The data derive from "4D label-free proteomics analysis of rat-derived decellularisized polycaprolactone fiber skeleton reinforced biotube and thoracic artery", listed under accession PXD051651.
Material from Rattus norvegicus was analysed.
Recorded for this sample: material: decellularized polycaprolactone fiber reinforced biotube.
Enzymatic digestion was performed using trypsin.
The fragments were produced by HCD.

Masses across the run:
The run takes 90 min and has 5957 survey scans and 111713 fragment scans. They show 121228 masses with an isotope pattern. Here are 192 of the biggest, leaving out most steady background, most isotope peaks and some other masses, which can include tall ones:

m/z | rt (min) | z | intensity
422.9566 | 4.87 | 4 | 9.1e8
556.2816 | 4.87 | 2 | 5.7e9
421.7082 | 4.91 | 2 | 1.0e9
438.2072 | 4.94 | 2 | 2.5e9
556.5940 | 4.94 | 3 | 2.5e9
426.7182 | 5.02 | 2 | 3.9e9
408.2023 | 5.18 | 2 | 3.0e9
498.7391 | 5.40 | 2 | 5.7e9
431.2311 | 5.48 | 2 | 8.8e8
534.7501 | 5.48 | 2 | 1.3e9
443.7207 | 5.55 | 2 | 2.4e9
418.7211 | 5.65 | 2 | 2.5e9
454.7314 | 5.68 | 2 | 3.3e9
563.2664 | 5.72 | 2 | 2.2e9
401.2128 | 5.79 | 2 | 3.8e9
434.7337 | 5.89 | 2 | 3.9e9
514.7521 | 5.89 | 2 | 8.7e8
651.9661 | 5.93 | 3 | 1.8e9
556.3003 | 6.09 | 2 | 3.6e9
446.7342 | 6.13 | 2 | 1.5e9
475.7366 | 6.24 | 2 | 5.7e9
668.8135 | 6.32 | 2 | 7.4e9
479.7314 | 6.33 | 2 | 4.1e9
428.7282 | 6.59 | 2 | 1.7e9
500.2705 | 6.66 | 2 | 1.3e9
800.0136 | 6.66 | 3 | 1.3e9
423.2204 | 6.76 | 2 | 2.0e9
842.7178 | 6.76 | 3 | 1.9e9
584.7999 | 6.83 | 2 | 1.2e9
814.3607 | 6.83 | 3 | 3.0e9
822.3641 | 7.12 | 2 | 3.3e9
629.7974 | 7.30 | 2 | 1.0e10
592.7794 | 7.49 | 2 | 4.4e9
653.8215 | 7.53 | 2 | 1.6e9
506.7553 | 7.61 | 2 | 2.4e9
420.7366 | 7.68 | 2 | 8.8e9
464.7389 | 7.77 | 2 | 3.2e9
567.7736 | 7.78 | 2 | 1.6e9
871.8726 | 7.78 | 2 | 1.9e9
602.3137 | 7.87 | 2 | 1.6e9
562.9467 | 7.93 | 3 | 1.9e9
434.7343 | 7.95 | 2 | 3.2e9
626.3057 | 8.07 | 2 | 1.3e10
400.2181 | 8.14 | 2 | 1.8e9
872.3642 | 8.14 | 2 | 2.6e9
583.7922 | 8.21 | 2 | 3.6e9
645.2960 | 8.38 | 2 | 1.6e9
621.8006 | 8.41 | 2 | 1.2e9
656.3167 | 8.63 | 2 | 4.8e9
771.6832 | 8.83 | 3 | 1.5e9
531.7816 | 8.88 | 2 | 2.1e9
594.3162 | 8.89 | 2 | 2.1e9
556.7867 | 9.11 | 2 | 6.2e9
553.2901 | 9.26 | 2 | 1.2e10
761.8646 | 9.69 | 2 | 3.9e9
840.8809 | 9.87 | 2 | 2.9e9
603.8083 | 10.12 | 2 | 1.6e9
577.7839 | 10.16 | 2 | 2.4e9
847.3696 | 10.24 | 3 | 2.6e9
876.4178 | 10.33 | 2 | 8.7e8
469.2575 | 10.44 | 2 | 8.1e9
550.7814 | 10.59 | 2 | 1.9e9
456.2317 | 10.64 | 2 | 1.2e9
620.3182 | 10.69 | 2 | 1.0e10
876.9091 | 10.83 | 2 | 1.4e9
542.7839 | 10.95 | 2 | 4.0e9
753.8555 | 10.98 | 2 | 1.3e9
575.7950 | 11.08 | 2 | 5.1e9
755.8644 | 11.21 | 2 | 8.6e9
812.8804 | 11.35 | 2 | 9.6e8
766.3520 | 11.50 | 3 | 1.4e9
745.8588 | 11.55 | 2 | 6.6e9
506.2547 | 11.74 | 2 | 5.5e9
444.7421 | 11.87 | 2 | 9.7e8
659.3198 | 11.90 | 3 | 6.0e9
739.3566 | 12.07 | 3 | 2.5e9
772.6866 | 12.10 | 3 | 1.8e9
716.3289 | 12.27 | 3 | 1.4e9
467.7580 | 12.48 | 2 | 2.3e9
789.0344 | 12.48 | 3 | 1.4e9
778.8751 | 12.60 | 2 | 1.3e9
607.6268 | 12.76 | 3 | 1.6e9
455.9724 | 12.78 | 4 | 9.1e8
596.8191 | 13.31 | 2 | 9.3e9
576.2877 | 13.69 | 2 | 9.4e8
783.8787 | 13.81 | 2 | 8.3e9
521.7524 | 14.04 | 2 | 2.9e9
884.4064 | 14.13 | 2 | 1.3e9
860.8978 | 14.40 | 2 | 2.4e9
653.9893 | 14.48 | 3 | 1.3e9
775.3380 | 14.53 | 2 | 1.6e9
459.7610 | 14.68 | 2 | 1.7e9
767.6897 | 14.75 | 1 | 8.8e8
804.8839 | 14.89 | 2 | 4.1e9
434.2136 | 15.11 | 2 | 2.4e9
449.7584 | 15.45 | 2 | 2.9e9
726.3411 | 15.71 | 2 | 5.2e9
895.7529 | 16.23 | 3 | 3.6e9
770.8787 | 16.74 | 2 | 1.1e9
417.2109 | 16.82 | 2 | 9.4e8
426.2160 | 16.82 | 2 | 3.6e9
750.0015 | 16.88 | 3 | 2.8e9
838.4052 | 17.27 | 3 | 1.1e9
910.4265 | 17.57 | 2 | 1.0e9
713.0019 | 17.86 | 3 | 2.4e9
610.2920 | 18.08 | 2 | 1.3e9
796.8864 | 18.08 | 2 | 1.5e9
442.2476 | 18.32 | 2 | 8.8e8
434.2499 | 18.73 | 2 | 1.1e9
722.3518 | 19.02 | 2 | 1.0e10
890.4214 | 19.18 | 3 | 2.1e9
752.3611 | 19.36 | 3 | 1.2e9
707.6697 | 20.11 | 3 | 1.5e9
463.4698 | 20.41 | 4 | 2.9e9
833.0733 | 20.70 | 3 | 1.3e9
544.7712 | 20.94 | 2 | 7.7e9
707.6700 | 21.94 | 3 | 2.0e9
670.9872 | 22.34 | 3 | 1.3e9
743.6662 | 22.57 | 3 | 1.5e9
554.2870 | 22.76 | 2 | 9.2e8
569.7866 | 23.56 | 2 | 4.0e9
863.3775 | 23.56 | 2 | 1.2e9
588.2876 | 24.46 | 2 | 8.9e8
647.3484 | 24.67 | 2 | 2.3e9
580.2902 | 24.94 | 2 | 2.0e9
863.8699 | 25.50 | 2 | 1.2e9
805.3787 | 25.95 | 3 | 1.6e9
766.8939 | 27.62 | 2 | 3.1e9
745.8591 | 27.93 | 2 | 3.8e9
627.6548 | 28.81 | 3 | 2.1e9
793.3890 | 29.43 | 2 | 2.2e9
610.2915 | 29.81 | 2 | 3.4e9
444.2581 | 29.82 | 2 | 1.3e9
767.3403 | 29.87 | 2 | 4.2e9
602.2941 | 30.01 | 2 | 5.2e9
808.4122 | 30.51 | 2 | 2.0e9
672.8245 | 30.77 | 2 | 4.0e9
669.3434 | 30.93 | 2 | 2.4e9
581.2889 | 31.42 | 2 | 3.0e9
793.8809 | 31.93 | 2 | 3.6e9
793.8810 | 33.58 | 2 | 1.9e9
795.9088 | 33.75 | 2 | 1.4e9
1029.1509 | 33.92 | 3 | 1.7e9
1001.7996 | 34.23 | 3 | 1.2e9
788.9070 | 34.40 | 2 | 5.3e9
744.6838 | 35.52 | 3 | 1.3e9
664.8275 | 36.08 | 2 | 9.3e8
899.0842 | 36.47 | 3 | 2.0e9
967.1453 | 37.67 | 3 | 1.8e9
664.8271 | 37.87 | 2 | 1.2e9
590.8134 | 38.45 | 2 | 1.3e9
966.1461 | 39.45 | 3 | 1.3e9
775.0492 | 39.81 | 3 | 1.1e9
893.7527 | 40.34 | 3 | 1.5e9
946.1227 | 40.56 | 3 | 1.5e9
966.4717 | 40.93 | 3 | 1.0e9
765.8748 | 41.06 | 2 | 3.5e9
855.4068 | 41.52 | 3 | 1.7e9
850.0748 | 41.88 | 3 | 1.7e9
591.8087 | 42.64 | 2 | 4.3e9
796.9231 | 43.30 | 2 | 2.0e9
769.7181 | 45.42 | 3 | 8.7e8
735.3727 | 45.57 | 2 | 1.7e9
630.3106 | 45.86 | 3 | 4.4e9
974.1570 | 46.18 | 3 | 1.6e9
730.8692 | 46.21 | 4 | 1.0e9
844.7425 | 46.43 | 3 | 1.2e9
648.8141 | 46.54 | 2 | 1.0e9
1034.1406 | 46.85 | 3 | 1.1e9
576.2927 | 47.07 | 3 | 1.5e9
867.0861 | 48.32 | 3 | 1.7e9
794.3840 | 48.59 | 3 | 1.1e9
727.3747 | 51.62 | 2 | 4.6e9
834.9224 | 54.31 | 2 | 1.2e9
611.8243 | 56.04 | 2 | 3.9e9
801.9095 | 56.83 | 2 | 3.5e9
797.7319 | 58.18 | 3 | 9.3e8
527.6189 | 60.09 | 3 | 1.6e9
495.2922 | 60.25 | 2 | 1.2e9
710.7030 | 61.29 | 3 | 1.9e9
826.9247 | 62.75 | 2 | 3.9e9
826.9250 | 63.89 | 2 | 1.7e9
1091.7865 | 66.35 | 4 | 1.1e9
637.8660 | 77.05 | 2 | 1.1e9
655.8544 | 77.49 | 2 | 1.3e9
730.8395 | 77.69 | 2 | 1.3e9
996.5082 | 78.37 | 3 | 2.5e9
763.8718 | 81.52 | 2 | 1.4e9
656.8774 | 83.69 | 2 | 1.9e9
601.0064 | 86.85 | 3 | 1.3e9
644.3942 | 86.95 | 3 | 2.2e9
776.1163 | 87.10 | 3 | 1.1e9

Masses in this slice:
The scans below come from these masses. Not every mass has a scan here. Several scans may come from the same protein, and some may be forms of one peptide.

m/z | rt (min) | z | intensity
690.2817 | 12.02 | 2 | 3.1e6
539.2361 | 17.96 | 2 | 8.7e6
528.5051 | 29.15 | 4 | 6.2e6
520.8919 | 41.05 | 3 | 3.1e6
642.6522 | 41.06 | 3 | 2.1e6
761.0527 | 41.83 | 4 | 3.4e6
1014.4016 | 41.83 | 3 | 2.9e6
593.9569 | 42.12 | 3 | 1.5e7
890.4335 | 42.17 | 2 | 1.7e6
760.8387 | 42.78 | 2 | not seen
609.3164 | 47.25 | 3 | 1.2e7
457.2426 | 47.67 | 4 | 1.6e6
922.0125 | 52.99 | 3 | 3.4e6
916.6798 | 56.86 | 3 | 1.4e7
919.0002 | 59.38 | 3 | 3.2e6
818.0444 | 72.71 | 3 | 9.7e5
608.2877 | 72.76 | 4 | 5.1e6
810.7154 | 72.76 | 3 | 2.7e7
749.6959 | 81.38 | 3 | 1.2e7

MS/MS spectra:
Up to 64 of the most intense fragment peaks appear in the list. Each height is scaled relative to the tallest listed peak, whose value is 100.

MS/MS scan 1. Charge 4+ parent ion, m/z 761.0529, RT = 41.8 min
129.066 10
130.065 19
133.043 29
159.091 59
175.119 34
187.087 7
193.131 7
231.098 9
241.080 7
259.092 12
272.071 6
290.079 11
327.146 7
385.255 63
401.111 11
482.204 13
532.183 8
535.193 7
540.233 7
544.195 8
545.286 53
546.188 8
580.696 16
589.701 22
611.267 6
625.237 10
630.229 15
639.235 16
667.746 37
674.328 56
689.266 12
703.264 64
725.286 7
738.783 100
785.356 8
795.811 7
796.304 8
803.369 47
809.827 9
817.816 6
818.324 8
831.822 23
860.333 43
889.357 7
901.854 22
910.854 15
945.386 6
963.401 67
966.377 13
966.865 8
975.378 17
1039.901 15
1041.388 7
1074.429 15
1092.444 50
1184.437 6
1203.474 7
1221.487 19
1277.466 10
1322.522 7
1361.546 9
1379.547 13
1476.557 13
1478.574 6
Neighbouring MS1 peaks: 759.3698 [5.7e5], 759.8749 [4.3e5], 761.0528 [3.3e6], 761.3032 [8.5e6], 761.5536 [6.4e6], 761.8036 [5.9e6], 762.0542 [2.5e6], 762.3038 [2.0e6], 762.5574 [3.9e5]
Peak labels: y1 +R 175.12 | y3 +PL 385.26 | y3++ 193.13 | y4 +C[Carbamidomethyl] 545.29 | y5 +E 674.33 | y6 +E 803.37 | y7 +C[Carbamidomethyl] 963.40 | y7++ 482.20 | y8 +E 1092.44 | y9 +E 1221.49 | y10 +T 1322.52 | y11 +G 1379.55 | b4 540.23 | b5 +A 611.27 | b8++ +C[Carbamidomethyl]C[Carbamidomethyl]C[Carbamidomethyl] 546.19 | b9++ +S 589.70 | b10 +V 1277.47 | b10++ 639.24 | b11++ +G 667.75 | b12++ +A 703.26 | b13 +A 1476.56 | b13++ 738.78 | b14++ +W 831.82 | b15++ +G 860.33 | b16++ +T 910.85 | b17++ +E 975.38 | b18++ +E 1039.90 | b20++ +C[Carbamidomethyl]E 1184.44 | y6-H2O 785.36 | y7-H2O 945.39 | y8-H2O 1074.43 | y9-H2O 1203.47 | y11-H2O 1361.55 | y13-H2O++ 809.83 | b9-H2O++ 580.70 | b10-H2O++ 630.23 | b16-H2O++ 901.85 | b17-H2O++ 966.38 | b17-NH3++ 966.87 | int(GA) 129.07 | int(TE) 231.10 | int(EE-H2O) 241.08 | int(EE) 259.09 | int(EC[Carbamidomethyl]-H2O) 272.07 | int(EC[Carbamidomethyl]) 290.08 | imm. C(cam) 133.04 | imm. W 159.09
What it could be:
1. HRMDAC[Carbamidomethyl]C[Carbamidomethyl]C[Carbamidomethyl]SVGAAWGTEEC[Carbamidomethyl]EEC[Carbamidomethyl]PLR | confident, 99%

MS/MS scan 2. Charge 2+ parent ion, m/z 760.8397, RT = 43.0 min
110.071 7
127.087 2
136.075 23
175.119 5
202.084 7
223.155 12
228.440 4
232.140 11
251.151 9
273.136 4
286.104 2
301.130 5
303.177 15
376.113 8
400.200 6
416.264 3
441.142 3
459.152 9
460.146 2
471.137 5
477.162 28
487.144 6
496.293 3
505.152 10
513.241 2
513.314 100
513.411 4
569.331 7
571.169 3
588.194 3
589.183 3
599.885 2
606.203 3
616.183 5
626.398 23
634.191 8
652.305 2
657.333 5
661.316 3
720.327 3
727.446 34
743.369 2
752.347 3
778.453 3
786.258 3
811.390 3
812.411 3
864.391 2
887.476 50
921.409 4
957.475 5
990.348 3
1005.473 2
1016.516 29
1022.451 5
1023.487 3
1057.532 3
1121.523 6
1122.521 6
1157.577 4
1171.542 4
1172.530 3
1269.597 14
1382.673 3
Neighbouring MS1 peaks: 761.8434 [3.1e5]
Peak labels: y1 +R 175.12 | y2 +G 232.14 | y3 +A 303.18 | y4 +I 416.26 | y5 +P 513.31 | y6 +L 626.40 | y7 +T 727.45 | y8 +C[Carbamidomethyl] 887.48 | y9 +E 1016.52 | b3 +YD[Dehydrated]D 376.11 | b4 +E 505.15 | b5 +E 634.19 | y5-NH3 496.29 | b4-H2O 487.14 | b5-H2O 616.18 | b8-H2O 990.35 | a4 477.16 | a5 606.20 | int(D[Dehydrated]DEE) 471.14 | imm. Y 136.08
What it could be:
1. YD[Dehydrated]DEEC[Carbamidomethyl]TLPIAGR | possible, 40%
2. YDD[Dehydrated]EEC[Carbamidomethyl]TLPIAGR | possible, 40%
3. YDDE[Dehydrated]EC[Carbamidomethyl]TLPIAGR | unlikely, 5%

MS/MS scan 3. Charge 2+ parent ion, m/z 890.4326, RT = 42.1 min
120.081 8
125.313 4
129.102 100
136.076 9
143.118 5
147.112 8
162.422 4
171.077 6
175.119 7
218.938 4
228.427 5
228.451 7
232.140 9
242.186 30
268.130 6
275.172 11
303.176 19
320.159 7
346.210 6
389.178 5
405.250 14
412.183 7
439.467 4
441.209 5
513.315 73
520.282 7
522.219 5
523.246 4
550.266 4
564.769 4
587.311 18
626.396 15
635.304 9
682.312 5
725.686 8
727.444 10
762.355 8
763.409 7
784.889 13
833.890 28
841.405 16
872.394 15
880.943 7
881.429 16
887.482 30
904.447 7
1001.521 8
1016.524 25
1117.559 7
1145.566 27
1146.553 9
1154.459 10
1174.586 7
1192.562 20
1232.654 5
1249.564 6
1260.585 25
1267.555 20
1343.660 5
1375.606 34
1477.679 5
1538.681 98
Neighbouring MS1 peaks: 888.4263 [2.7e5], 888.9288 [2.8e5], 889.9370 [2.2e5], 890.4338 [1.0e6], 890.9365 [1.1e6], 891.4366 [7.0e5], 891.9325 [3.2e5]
Peak labels: y1 +R 175.12 | y2 +G 232.14 | y3 +A 303.18 | y5 +PI 513.32 | y6 +L 626.40 | y7 +T 727.44 | y8 +C[Carbamidomethyl] 887.48 | y9 +E 1016.52 | y10 +E 1145.57 | y11 +D 1260.59 | y12 +D 1375.61 | y13 +Y 1538.68 | y14++ +K 833.89 | b2 +LK 242.19 | b3 +Y 405.25 | b4 +D 520.28 | b5 +D 635.30 | b9 1154.46 | b10 +L 1267.56 | b12 +PI 1477.68 | y10-NH3++ 564.77 | b10-H2O 1249.56 | parent-H2O++ 881.43 | int(KYDD) 522.22 | imm. Y 136.08
What it could be:
1. LKYDDEEC[Carbamidomethyl]TLPIAGR | confident, 99%

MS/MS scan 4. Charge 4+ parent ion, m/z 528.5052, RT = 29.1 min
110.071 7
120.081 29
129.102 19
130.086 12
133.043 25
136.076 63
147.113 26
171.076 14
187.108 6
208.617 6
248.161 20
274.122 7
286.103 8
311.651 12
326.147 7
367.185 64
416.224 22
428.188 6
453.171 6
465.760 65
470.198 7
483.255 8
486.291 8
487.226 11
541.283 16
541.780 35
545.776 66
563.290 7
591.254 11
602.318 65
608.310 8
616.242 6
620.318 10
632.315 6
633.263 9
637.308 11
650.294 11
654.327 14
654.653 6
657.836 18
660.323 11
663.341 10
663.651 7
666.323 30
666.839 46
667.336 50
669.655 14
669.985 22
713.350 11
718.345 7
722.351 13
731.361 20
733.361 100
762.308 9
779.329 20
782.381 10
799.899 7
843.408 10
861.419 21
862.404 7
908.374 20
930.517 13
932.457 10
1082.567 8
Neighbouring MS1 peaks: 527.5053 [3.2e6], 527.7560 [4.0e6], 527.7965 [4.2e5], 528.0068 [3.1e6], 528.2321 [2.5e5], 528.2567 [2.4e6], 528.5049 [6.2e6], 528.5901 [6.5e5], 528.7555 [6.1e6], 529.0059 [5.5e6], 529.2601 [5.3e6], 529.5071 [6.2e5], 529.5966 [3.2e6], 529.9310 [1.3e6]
Peak labels: y1 +K 147.11 | y2 +T 248.16 | y9 930.52 | y9++ 465.76 | y10++ +C[Carbamidomethyl] 545.78 | y11++ +L 602.32 | y12++ +E 666.84 | y13++ +E 731.36 | y16+++ +REY 637.31 | y17+++ +S 666.32 | b4 487.23 | b5 +Y 650.29 | b6 +E 779.33 | b7 +E 908.37 | b9++ +LC[Carbamidomethyl] 591.25 | y1-H2O 129.10 | y1-NH3 130.09 | y12-H2O++ 657.84 | y13-H2O++ 722.35 | b4-NH3 470.20 | b5-NH3 633.26 | b6-NH3 762.31 | int(LC[Carbamidomethyl]) 274.12 | imm. F 120.08 | imm. C(cam) 133.04 | imm. Y 136.08 | y12++ M+1 667.34
What it could be:
1. NSREYEELC[Carbamidomethyl]PRGPGFATK | confident, 99%

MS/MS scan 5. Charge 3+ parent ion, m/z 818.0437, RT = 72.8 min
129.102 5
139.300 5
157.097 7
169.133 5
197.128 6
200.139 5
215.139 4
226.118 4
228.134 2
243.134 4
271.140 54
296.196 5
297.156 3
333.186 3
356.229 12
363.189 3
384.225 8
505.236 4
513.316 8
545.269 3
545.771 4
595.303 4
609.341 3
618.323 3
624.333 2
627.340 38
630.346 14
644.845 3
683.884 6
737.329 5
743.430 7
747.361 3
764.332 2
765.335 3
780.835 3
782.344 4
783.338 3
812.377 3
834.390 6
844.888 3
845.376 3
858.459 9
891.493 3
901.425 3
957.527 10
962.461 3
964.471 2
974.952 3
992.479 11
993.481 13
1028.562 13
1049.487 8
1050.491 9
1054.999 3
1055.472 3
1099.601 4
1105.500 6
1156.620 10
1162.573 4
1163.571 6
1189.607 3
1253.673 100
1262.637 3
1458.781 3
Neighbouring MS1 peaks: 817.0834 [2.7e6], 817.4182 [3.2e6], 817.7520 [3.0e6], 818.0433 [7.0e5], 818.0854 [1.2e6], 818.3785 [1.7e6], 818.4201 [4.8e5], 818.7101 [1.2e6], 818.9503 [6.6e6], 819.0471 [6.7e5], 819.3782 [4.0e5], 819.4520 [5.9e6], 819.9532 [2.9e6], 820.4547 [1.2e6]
Peak labels: y5 513.32 | y13++ 780.84 | y14++ +K 844.89 | y15++ +L 901.43 | y16++ +F 974.95 | y18++ +TC[Carbamidomethyl] 1105.50 | b2 +LE 243.13 | a2 215.14 | parent-NH3+++ 812.38
What it could be:
1. LETC[Carbamidomethyl]FLKYDDEEC[Carbamidomethyl]TLPIAGR and a sodium ion in place of a proton (+21.982 Da), position not fixed by the fragments | possible, 40%
2. none of these | possible, 60%

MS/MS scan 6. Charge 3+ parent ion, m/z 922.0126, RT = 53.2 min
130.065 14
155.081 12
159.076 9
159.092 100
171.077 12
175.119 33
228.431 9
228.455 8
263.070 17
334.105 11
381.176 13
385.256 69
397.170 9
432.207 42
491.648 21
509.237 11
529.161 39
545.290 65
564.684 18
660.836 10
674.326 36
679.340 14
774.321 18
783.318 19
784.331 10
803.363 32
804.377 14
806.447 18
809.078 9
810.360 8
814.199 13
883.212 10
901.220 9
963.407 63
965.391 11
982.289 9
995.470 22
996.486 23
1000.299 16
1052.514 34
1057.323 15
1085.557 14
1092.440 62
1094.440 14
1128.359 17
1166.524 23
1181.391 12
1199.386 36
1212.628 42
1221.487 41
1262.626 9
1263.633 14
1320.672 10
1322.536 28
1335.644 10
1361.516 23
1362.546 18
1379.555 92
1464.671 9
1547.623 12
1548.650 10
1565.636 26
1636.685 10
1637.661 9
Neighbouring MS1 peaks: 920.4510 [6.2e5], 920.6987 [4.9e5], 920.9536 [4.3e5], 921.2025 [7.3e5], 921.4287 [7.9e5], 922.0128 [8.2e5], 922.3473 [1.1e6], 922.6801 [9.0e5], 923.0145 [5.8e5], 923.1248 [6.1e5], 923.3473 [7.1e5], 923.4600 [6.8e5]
Relative to scan 1, this peptide measures about 277.17 Da lighter. The peaks in common include scan 1's y4, y5, y6, y7, y8, y9, y10 and y11. Moved by the same mass: scan 1's b4 to 263.07 (b2 here), b5 to 334.11 (b3 here), b10 to 1000.30 (b8 here), b13 to 1199.39 (b11 here).
Peak labels: y1 +R 175.12 | y3 +PL 385.26 | y4 +C[Carbamidomethyl] 545.29 | y5 +E 674.33 | y6 +E 803.36 | y7 +C[Carbamidomethyl] 963.41 | y8 +E 1092.44 | y9 +E 1221.49 | y10 +T 1322.54 | y11 +G 1379.56 | y12 +W 1565.64 | y12++ 783.32 | y13 +A 1636.69 | b2 +M[Oxidation]D 263.07 | b3 +A 334.11 | b6 +C[Carbamidomethyl]C[Carbamidomethyl]C[Carbamidomethyl] 814.20 | b7 +S 901.22 | b8 +V 1000.30 | b9 +G 1057.32 | b10 +A 1128.36 | b11 +A 1199.39 | y11-NH3 1362.55 | y12-H2O 1547.62 | y12-H2O++ 774.32 | b7-H2O 883.21 | b8-H2O 982.29 | b11-H2O 1181.39 | int(GT) 159.08 | imm. W 159.09
What it could be:
1. M[Oxidation]DAC[Carbamidomethyl]C[Carbamidomethyl]C[Carbamidomethyl]SVGAAWGTEEC[Carbamidomethyl]EEC[Carbamidomethyl]PLR | confident, 99%

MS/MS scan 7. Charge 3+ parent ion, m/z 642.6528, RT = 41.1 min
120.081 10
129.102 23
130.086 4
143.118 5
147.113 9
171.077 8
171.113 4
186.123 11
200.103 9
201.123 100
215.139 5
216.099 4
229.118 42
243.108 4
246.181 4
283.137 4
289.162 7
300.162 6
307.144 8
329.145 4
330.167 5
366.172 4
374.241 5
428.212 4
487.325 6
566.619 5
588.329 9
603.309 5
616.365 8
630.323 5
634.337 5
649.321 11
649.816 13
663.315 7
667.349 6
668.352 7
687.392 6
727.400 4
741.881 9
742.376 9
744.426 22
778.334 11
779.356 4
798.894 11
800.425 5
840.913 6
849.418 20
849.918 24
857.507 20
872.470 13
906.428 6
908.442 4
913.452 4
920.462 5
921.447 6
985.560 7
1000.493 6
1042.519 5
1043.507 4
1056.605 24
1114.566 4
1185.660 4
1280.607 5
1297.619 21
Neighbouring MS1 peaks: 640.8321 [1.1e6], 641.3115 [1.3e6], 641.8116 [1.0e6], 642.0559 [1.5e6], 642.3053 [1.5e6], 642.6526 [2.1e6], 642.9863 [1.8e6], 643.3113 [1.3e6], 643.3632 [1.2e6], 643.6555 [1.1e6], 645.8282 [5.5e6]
Peak labels: y1 +K 147.11 | y2 +C[Carbamidomethyl] 307.14 | y5 +INE 663.32 | y6 +D 778.33 | y7 +K 906.43 | y10 +PFF 1297.62 | y10++ 649.32 | y12++ +GK 741.88 | y13++ +N 798.89 | y14++ +T 849.42 | y14+++ 566.62 | b2 +DI 229.12 | b3 +T 330.17 | y1-H2O 129.10 | y1-NH3 130.09 | y10-NH3 1280.61 | y14-NH3++ 840.91 | a2 201.12 | int(GK) 186.12 | int(IT) 215.14 | int(TN) 216.10 | imm. F 120.08 | y10++ M+1 649.82 | y12++ M+1 742.38 | y14++ M+1 849.92
What it could be:
1. DITNGKPFFKDINEC[Carbamidomethyl]K | confident, 99%
Further peaks fit a co-eluting peptide: VEAQLQELQVK/2 at m/z 642.86, with y2 246.18 | y3 374.24 | b4 428.21 | y4 487.33 | y5 616.37 | y6 744.43 | y7 857.51 | y9 1056.61

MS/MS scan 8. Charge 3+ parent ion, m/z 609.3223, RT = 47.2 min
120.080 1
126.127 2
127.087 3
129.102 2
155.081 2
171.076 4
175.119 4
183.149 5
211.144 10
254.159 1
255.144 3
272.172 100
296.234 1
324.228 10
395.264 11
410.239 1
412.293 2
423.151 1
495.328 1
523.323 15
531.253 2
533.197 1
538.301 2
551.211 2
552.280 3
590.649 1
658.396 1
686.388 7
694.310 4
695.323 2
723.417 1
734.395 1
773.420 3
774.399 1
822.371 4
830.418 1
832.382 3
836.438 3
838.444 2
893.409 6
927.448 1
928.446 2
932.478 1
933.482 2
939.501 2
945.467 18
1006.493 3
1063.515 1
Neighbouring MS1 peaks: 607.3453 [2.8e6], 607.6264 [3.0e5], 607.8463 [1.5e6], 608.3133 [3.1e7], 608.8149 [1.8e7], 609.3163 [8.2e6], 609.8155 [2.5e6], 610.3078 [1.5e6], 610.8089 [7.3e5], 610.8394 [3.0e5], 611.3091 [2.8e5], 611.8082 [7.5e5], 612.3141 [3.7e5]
Peak labels: y4 538.30 | y6 +GK 723.42 | y7 +N[Deamidated] 838.44 | y13++ 734.40 | y15++ +GF 836.44 | b2 +GP 155.08 | b6 531.25 | y1-H2O 129.10 | a2 127.09 | imm. F 120.08
What it could be:
1. GPGFATKDITN[Deamidated]GKPFFK | probable, 90%

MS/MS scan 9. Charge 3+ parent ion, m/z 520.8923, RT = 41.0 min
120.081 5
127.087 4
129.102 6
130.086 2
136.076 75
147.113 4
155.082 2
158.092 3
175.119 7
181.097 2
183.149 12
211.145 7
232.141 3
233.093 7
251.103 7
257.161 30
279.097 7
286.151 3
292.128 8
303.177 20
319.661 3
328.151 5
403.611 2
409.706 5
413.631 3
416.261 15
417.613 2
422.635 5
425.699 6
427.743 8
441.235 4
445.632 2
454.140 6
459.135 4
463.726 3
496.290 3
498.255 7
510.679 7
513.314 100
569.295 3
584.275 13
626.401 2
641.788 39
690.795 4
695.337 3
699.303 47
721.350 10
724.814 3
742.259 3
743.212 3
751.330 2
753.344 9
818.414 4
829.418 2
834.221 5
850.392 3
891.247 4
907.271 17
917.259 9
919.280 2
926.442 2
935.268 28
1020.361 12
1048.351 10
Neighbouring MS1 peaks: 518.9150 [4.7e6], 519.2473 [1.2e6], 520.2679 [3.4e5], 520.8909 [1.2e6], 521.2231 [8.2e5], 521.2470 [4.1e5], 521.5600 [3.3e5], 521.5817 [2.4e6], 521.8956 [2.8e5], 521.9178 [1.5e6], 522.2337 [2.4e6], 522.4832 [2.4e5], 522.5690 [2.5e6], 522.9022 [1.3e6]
Against scan 3, this peptide measures about 219.20 Da lighter. The peaks in common include that scan's y1, y2, y3, y5 and y6. Shifted by that mass: that scan's b9 to 935.27 (b7 here), b10 to 1048.35 (b8 here).
Peak labels: y1 +R 175.12 | y2 +G 232.14 | y3 +A 303.18 | y4 +I 416.26 | y5 +P 513.31 | y5++ 257.16 | y6 +L 626.40 | y10++ 584.28 | y11++ +D 641.79 | y12++ +D 699.30 | b2 +YD 279.10 | b6 834.22 | b7 +T 935.27 | b8 +L 1048.35 | y1-NH3 158.09 | y3-NH3 286.15 | y5-NH3 496.29 | y12-NH3++ 690.80 | b7-H2O 917.26 | a2 251.10 | a7 907.27 | a8 1020.36 | int(LP-CO) 183.15 | int(LP) 211.15 | imm. Y 136.08
What it could be:
1. YDDEEC[Carbamidomethyl]TLPIAGR with a sodium ion in place of a proton (+21.982 Da) (unlocalised) | probable, 90%

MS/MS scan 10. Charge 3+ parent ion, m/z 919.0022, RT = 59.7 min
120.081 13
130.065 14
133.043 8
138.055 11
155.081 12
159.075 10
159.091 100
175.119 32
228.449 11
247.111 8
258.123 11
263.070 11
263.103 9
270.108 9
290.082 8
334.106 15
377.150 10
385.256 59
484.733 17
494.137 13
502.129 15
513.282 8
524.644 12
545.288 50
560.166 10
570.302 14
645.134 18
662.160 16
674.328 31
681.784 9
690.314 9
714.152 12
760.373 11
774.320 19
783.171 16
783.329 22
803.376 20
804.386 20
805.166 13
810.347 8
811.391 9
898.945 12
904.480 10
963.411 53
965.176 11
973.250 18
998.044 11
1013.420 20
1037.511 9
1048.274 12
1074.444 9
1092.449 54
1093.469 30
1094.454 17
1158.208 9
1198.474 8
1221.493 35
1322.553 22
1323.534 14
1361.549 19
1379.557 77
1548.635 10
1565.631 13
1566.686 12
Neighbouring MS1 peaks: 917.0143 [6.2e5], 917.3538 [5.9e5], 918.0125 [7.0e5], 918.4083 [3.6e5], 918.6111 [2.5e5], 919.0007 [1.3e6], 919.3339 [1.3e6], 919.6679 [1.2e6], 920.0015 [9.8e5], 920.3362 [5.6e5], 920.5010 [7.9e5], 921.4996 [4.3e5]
Relative to scan 6, this peptide measures about 9.03 Da lighter. Shared peaks include that scan's y6, y7, y8, y9, y10, y11, y12 and y12++. Shifted by that mass: scan 6's b6 to 805.17, b9 to 1048.27.
Peak labels: y1 +R 175.12 | y3 +PL 385.26 | y4 +C[Carbamidomethyl] 545.29 | y5 +E 674.33 | y6 +E 803.38 | y7 +C[Carbamidomethyl] 963.41 | y8 +E 1092.45 | y9 +E 1221.49 | y10 +T 1322.55 | y11 +G 1379.56 | y12 +W 1565.63 | y12++ 783.33 | b2 +M[Oxidation]D 263.07 | b3 +A 334.11 | b4 +C[Carbamidomethyl] 494.14 | b5 +C[Trioxidation] 645.13 | b6 +C[Carbamidomethyl] 805.17 | b9 +SVG 1048.27 | y8-H2O 1074.44 | y11-H2O 1361.55 | y12-NH3 1548.64 | y12-H2O++ 774.32 | b3-CH4SO 270.11 | b8-H2O 973.25 | int(GT) 159.08 | int(AW) 258.12 | int(EC[Carbamidomethyl]) 290.08 | imm. C(cam) 133.04 | imm. W 159.09 | y6 M+1 804.39
What it could be:
1. M[Oxidation]DAC[Carbamidomethyl]C[Trioxidation]C[Carbamidomethyl]SVGAAWGTEEC[Carbamidomethyl]EEC[Carbamidomethyl]PLR | probable, 90%

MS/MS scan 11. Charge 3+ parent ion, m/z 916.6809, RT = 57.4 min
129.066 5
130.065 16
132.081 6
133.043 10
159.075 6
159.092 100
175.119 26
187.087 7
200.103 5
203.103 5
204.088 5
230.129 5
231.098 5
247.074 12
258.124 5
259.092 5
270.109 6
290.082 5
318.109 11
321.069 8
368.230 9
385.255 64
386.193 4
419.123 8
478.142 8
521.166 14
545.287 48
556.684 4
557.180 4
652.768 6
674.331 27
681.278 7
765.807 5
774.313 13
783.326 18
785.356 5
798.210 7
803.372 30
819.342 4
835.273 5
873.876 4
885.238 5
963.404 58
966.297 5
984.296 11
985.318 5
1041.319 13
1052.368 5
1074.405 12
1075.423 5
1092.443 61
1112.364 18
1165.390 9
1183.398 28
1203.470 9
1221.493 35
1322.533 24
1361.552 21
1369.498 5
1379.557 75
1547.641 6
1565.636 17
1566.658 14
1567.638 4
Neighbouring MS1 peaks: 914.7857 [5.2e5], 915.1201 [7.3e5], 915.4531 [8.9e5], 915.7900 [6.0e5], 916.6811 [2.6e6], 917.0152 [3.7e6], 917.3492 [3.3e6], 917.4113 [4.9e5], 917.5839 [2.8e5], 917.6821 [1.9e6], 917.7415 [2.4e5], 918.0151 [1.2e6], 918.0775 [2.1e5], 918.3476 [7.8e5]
Compared with scan 6, this peptide measures about 16.00 Da lighter. Shared peaks include scan 6's y6, y7, y8, y9, y10, y11, y12 and y12++. Moved by the same mass: that scan's b2 to 247.07, b3 to 318.11, b6 to 798.21, b7 to 885.24, b8 to 984.30.
Peak labels: y1 +R 175.12 | y3 +PL 385.26 | y4 +C[Carbamidomethyl] 545.29 | y5 +E 674.33 | y6 +E 803.37 | y7 +C[Carbamidomethyl] 963.40 | y8 +E 1092.44 | y9 +E 1221.49 | y10 +T 1322.53 | y11 +G 1379.56 | y12 +W 1565.64 | y12++ 783.33 | b2 +MD 247.07 | b3 +A 318.11 | b4 +C[Carbamidomethyl] 478.14 | b6 +C[Carbamidomethyl]C[Carbamidomethyl] 798.21 | b7 +S 885.24 | b8 +V 984.30 | b9 +G 1041.32 | b10 +A 1112.36 | b11 +A 1183.40 | b12 +W 1369.50 | y3-NH3 368.23 | y6-H2O 785.36 | y8-NH3 1075.42 | y9-H2O 1203.47 | y10-H2O++ 652.77 | y11-H2O 1361.55 | y11-H2O++ 681.28 | y12-H2O 1547.64 | y12-H2O++ 774.31 | y15-H2O++ 873.88 | b8-H2O 966.30 | b11-H2O 1165.39 | int(GA) 129.07 | int(GT) 159.08 | int(GAA) 200.10 | int(TE-CO) 203.10 | int(AW-CO) 230.13 | int(TE) 231.10 | int(AW) 258.12 | int(EE) 259.09 | int(EC[Carbamidomethyl]) 290.08 | int(C[Carbamidomethyl]C[Carbamidomethyl]) 321.07 | int(EEC[Carbamidomethyl]) 419.12 | imm. C(cam) 133.04 | imm. W 159.09
What it could be:
1. MDAC[Carbamidomethyl]C[Carbamidomethyl]C[Carbamidomethyl]SVGAAWGTEEC[Carbamidomethyl]EEC[Carbamidomethyl]PLR | confident, 99%

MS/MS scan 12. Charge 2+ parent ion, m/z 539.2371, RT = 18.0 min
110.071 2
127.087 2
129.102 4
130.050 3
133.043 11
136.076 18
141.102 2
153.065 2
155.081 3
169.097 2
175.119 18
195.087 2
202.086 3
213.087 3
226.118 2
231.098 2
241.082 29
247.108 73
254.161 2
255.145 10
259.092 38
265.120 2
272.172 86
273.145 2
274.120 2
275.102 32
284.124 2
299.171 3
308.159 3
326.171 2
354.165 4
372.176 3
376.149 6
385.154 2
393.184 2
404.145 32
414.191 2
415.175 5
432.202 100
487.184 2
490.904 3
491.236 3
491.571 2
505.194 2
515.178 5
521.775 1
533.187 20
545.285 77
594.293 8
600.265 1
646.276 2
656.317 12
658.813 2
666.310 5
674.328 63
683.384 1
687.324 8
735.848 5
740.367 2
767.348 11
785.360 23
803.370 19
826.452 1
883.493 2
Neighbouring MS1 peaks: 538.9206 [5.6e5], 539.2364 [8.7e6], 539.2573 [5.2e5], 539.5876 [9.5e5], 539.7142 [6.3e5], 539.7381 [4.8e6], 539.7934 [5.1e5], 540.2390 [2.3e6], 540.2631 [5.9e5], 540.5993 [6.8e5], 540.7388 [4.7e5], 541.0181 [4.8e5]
Peak labels: y1 +R 175.12 | y2 +P 272.17 | y3 +C[Carbamidomethyl] 432.20 | y4 +L 545.29 | y4++ 273.15 | y5 +E 674.33 | y6 +E[Dehydrated] 785.36 | y6++ 393.18 | b3 +EYE[Dehydrated] 404.15 | b4 +E 533.19 | b5 +L 646.28 | y2-H2O 254.16 | y2-NH3 255.15 | y3-H2O 414.19 | y3-NH3 415.18 | y5-H2O 656.32 | y6-H2O 767.35 | b2-H2O 275.10 | b4-H2O 515.18 | a2 265.12 | a3 376.15 | a4 505.19 | int(E[Dehydrated]E-CO) 213.09 | int(E[Dehydrated]E) 241.08 | int(LC[Carbamidomethyl]) 274.12 | int(E[Dehydrated]EL) 354.17 | imm. C(cam) 133.04 | imm. Y 136.08
What it could be:
1. EYE[Dehydrated]ELC[Carbamidomethyl]PR | probable, 85%
2. none of these | unlikely, 15%

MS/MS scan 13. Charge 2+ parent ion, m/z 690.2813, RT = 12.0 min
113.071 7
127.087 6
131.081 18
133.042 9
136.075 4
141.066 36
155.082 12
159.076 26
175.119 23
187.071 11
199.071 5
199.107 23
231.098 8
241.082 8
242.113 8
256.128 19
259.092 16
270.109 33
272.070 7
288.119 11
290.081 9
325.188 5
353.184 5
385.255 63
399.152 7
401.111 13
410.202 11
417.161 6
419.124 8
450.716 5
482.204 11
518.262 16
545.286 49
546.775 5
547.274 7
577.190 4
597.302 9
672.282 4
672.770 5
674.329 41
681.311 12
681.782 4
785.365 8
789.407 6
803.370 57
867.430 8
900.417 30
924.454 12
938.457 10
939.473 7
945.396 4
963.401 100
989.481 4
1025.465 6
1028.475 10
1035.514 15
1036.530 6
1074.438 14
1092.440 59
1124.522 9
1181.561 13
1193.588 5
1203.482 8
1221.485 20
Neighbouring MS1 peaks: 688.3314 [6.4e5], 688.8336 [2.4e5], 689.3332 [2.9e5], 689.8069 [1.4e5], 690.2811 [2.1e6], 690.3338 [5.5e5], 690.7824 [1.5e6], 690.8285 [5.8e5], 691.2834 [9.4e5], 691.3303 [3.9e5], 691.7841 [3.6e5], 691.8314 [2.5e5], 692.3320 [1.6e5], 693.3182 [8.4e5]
Relative to scan 11, the neutral mass is about 1368.47 Da lighter. Recurring here: that scan's y1, y3, y4, y5, y6, y7, y8 and y9.
Peak labels: y1 +R 175.12 | y3 +PL 385.26 | y4 +C[Carbamidomethyl] 545.29 | y5 +E 674.33 | y6 +E 803.37 | y7 +C[Carbamidomethyl] 963.40 | y7++ 482.20 | y8 +E 1092.44 | y9 +E 1221.49 | b2 +GT 159.08 | b3 +E 288.12 | b4 +E 417.16 | b5 +C[Carbamidomethyl] 577.19 | y6-H2O 785.37 | y7-H2O 945.40 | y8-H2O 1074.44 | y9-H2O 1203.48 | b2-H2O 141.07 | b3-H2O 270.11 | b4-H2O 399.15 | a2 131.08 | int(TE) 231.10 | int(EE-H2O) 241.08 | int(EE) 259.09 | int(EC[Carbamidomethyl]-H2O) 272.07 | int(EC[Carbamidomethyl]) 290.08 | int(EEC[Carbamidomethyl]-H2O) 401.11 | int(EEC[Carbamidomethyl]) 419.12 | imm. C(cam) 133.04
What it could be:
1. GTEEC[Carbamidomethyl]EEC[Carbamidomethyl]PLR | confident, 99%

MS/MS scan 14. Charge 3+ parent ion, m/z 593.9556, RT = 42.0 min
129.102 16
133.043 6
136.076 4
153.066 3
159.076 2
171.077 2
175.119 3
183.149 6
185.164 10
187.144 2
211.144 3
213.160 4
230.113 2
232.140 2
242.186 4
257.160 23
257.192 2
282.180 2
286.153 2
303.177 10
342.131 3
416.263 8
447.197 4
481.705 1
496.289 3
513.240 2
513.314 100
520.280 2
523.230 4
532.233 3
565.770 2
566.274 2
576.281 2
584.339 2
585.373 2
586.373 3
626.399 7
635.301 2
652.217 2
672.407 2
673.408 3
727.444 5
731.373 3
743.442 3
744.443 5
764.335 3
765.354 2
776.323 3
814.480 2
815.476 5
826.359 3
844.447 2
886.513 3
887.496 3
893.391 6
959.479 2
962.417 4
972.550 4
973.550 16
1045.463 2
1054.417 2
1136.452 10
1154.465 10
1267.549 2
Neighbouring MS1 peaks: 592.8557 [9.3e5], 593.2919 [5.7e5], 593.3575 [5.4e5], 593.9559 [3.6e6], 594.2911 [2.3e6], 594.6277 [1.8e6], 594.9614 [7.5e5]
Same neutral mass as scan 3, in a different charge state and at about the same time. Recurring here: that scan's b9, b10, y1, y2, y3, y5, y6 and y7.
Peak labels: y1 +R 175.12 | y2 +G 232.14 | y3 +A 303.18 | y4 +I 416.26 | y5 +P 513.31 | y5++ 257.16 | y6 +L 626.40 | y7 +T 727.44 | b2 +LK 242.19 | b4 +YD 520.28 | b5 +D 635.30 | b7 +EE 893.39 | b7++ 447.20 | b9 +C[Carbamidomethyl]T 1154.47 | b10 +L 1267.55 | y3-NH3 286.15 | y5-NH3 496.29 | b9-H2O 1136.45 | int(LP-CO) 183.15 | int(LP) 211.14 | int(PIA) 282.18 | imm. C(cam) 133.04 | imm. Y 136.08
What it could be:
1. LKYDDEEC[Carbamidomethyl]TLPIAGR | confident, 98%

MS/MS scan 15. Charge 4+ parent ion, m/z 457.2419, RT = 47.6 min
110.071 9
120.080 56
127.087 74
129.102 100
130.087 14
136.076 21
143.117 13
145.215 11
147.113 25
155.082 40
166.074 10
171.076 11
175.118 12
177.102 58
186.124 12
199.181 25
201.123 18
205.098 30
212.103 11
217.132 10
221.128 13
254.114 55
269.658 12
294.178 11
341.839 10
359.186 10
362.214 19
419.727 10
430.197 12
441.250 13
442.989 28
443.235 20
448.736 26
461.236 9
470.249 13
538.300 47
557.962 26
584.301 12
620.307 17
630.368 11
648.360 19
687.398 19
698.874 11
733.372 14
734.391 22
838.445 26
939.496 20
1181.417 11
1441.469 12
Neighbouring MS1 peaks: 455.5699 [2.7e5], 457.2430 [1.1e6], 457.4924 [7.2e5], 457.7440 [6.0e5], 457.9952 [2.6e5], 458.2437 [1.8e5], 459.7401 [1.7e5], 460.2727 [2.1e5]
Same neutral mass as scan 8, in a different charge state and at about the same time. The peaks in common include scan 8's b2, y4, y7 and y13++.
Peak labels: y1 +K 147.11 | y2 +F 294.18 | y3 +F 441.25 | y3++ 221.13 | y4 +P 538.30 | y4++ 269.66 | y6++ +GK 362.21 | y7 +N[Deamidated] 838.45 | y7++ 419.73 | y8 +T 939.50 | y8++ 470.25 | y10++ +DI 584.30 | y11++ +K 648.36 | y12++ +T 698.87 | y13++ +A 734.39 | y15+++ +GF 557.96 | y16++++ +P 442.99 | b2 +GP 155.08 | b3 +G 212.10 | y1-H2O 129.10 | y1-NH3 130.09 | y8-H2O++ 461.24 | a2 127.09 | int(GF-CO) 177.10 | int(GK) 186.12 | int(GF) 205.10 | imm. F 120.08
What it could be:
1. GPGFATKDITN[Deamidated]GKPFFK | confident, 99%

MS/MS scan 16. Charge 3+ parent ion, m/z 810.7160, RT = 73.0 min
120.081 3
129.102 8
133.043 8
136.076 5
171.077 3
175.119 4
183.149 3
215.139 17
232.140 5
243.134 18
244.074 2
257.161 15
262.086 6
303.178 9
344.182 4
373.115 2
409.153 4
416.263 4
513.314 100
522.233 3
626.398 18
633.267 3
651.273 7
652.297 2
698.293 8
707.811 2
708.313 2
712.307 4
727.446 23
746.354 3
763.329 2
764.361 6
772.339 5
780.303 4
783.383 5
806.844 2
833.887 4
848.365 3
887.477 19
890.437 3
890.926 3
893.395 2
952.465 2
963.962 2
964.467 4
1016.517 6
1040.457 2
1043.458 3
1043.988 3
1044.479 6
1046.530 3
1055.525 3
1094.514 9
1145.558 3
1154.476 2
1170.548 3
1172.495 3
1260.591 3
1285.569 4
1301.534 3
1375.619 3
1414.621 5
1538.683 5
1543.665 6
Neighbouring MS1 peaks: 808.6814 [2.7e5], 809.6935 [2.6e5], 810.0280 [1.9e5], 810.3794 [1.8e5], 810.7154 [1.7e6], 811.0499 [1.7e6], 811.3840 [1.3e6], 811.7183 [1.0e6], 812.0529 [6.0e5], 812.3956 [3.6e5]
Against scan 3, this peptide measures about 650.28 Da heavier. Shared peaks include that scan's y7, y8, y9, y10, y11, y12, y13 and y14++. Moved by the same mass: that scan's b3 to 1055.53 (b8 here), b4 to 1170.55 (b9 here), b5 to 1285.57 (b10 here).
Peak labels: y1 +R 175.12 | y2 +G 232.14 | y3 +A 303.18 | y4 +I 416.26 | y5 +P 513.31 | y5++ 257.16 | y6 +L 626.40 | y7 +T 727.45 | y8 +C[Carbamidomethyl] 887.48 | y9 +E 1016.52 | y10 +E 1145.56 | y11 +D 1260.59 | y12 +D 1375.62 | y13 +Y 1538.68 | y14++ +K 833.89 | y15++ +L 890.44 | y16++ +F 963.96 | y17++ +C[Carbamidomethyl] 1043.99 | y18++ +T 1094.51 | b2 +LE 243.13 | b3 +T 344.18 | b5 +C[Carbamidomethyl]F 651.27 | b6 +L 764.36 | b8 +KY 1055.53 | b9 +D 1170.55 | b10 +D 1285.57 | b11 +E 1414.62 | b11++ 707.81 | b12 +E 1543.67 | b12++ 772.34 | b5-H2O 633.27 | b6-H2O 746.35 | b12-H2O++ 763.33 | a2 215.14 | int(TC[Carbamidomethyl]-H2O) 244.07 | int(TC[Carbamidomethyl]) 262.09 | int(TC[Carbamidomethyl]F) 409.15 | imm. F 120.08 | imm. C(cam) 133.04 | imm. Y 136.08 | b11++ M+1 708.31 | y16++ M+1 964.47
What it could be:
1. LETC[Carbamidomethyl]FLKYDDEEC[Carbamidomethyl]TLPIAGR | confident, 99%

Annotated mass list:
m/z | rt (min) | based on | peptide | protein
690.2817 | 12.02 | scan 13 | GTEEC[Carbamidomethyl]EEC[Carbamidomethyl]PLR | Fbn1
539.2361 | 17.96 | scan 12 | EYE[Dehydrated]ELC[Carbamidomethyl]PR | Fbn1
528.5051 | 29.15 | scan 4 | NSREYEELC[Carbamidomethyl]PRGPGFATK | Fbn1
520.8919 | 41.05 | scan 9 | YDDEEC[Carbamidomethyl]TLPIAGR + a sodium ion in place of a proton (+21.982 Da) (site open) | Fbn1
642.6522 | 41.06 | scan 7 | DITNGKPFFKDINEC[Carbamidomethyl]K | Fbn1
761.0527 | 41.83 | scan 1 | HRMDAC[Carbamidomethyl]C[Carbamidomethyl]C[Carbamidomethyl]SVGAAWGTEEC[Carbamidomethyl]EEC[Carbamidomethyl]PLR | Fbn1
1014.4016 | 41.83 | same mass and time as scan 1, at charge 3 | HRMDAC[Carbamidomethyl]C[Carbamidomethyl]C[Carbamidomethyl]SVGAAWGTEEC[Carbamidomethyl]EEC[Carbamidomethyl]PLR | Fbn1
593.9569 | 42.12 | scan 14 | LKYDDEEC[Carbamidomethyl]TLPIAGR | Fbn1
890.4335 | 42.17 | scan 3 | LKYDDEEC[Carbamidomethyl]TLPIAGR | Fbn1
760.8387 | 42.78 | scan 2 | YD[Dehydrated]DEEC[Carbamidomethyl]TLPIAGR (site uncertain) | Fbn1
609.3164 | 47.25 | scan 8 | GPGFATKDITN[Deamidated]GKPFFK | Fbn1
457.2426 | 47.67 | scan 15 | GPGFATKDITN[Deamidated]GKPFFK | Fbn1
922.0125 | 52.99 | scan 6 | M[Oxidation]DAC[Carbamidomethyl]C[Carbamidomethyl]C[Carbamidomethyl]SVGAAWGTEEC[Carbamidomethyl]EEC[Carbamidomethyl]PLR | Fbn1
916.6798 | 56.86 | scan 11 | MDAC[Carbamidomethyl]C[Carbamidomethyl]C[Carbamidomethyl]SVGAAWGTEEC[Carbamidomethyl]EEC[Carbamidomethyl]PLR | Fbn1
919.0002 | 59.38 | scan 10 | M[Oxidation]DAC[Carbamidomethyl]C[Trioxidation]C[Carbamidomethyl]SVGAAWGTEEC[Carbamidomethyl]EEC[Carbamidomethyl]PLR | Fbn1
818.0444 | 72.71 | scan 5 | LETC[Carbamidomethyl]FLKYDDEEC[Carbamidomethyl]TLPIAGR with a sodium ion in place of a proton (+21.982 Da) (unlocalised) (only a guess) | Fbn1, if the peptide is right
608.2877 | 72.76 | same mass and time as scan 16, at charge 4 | LETC[Carbamidomethyl]FLKYDDEEC[Carbamidomethyl]TLPIAGR | Fbn1
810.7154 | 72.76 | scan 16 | LETC[Carbamidomethyl]FLKYDDEEC[Carbamidomethyl]TLPIAGR | Fbn1
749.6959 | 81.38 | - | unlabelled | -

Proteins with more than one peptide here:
- Scans 1, 2, 3, 4, 6, 7, 8, 9, 10, 11, 12, 13, 14, 15 and 16: 10 peptides of Fibrillin-1 (Fbn1, A6HPX0). These scans cover residues 956-1034 of its 2872 residues. Scan 5 may belong here too.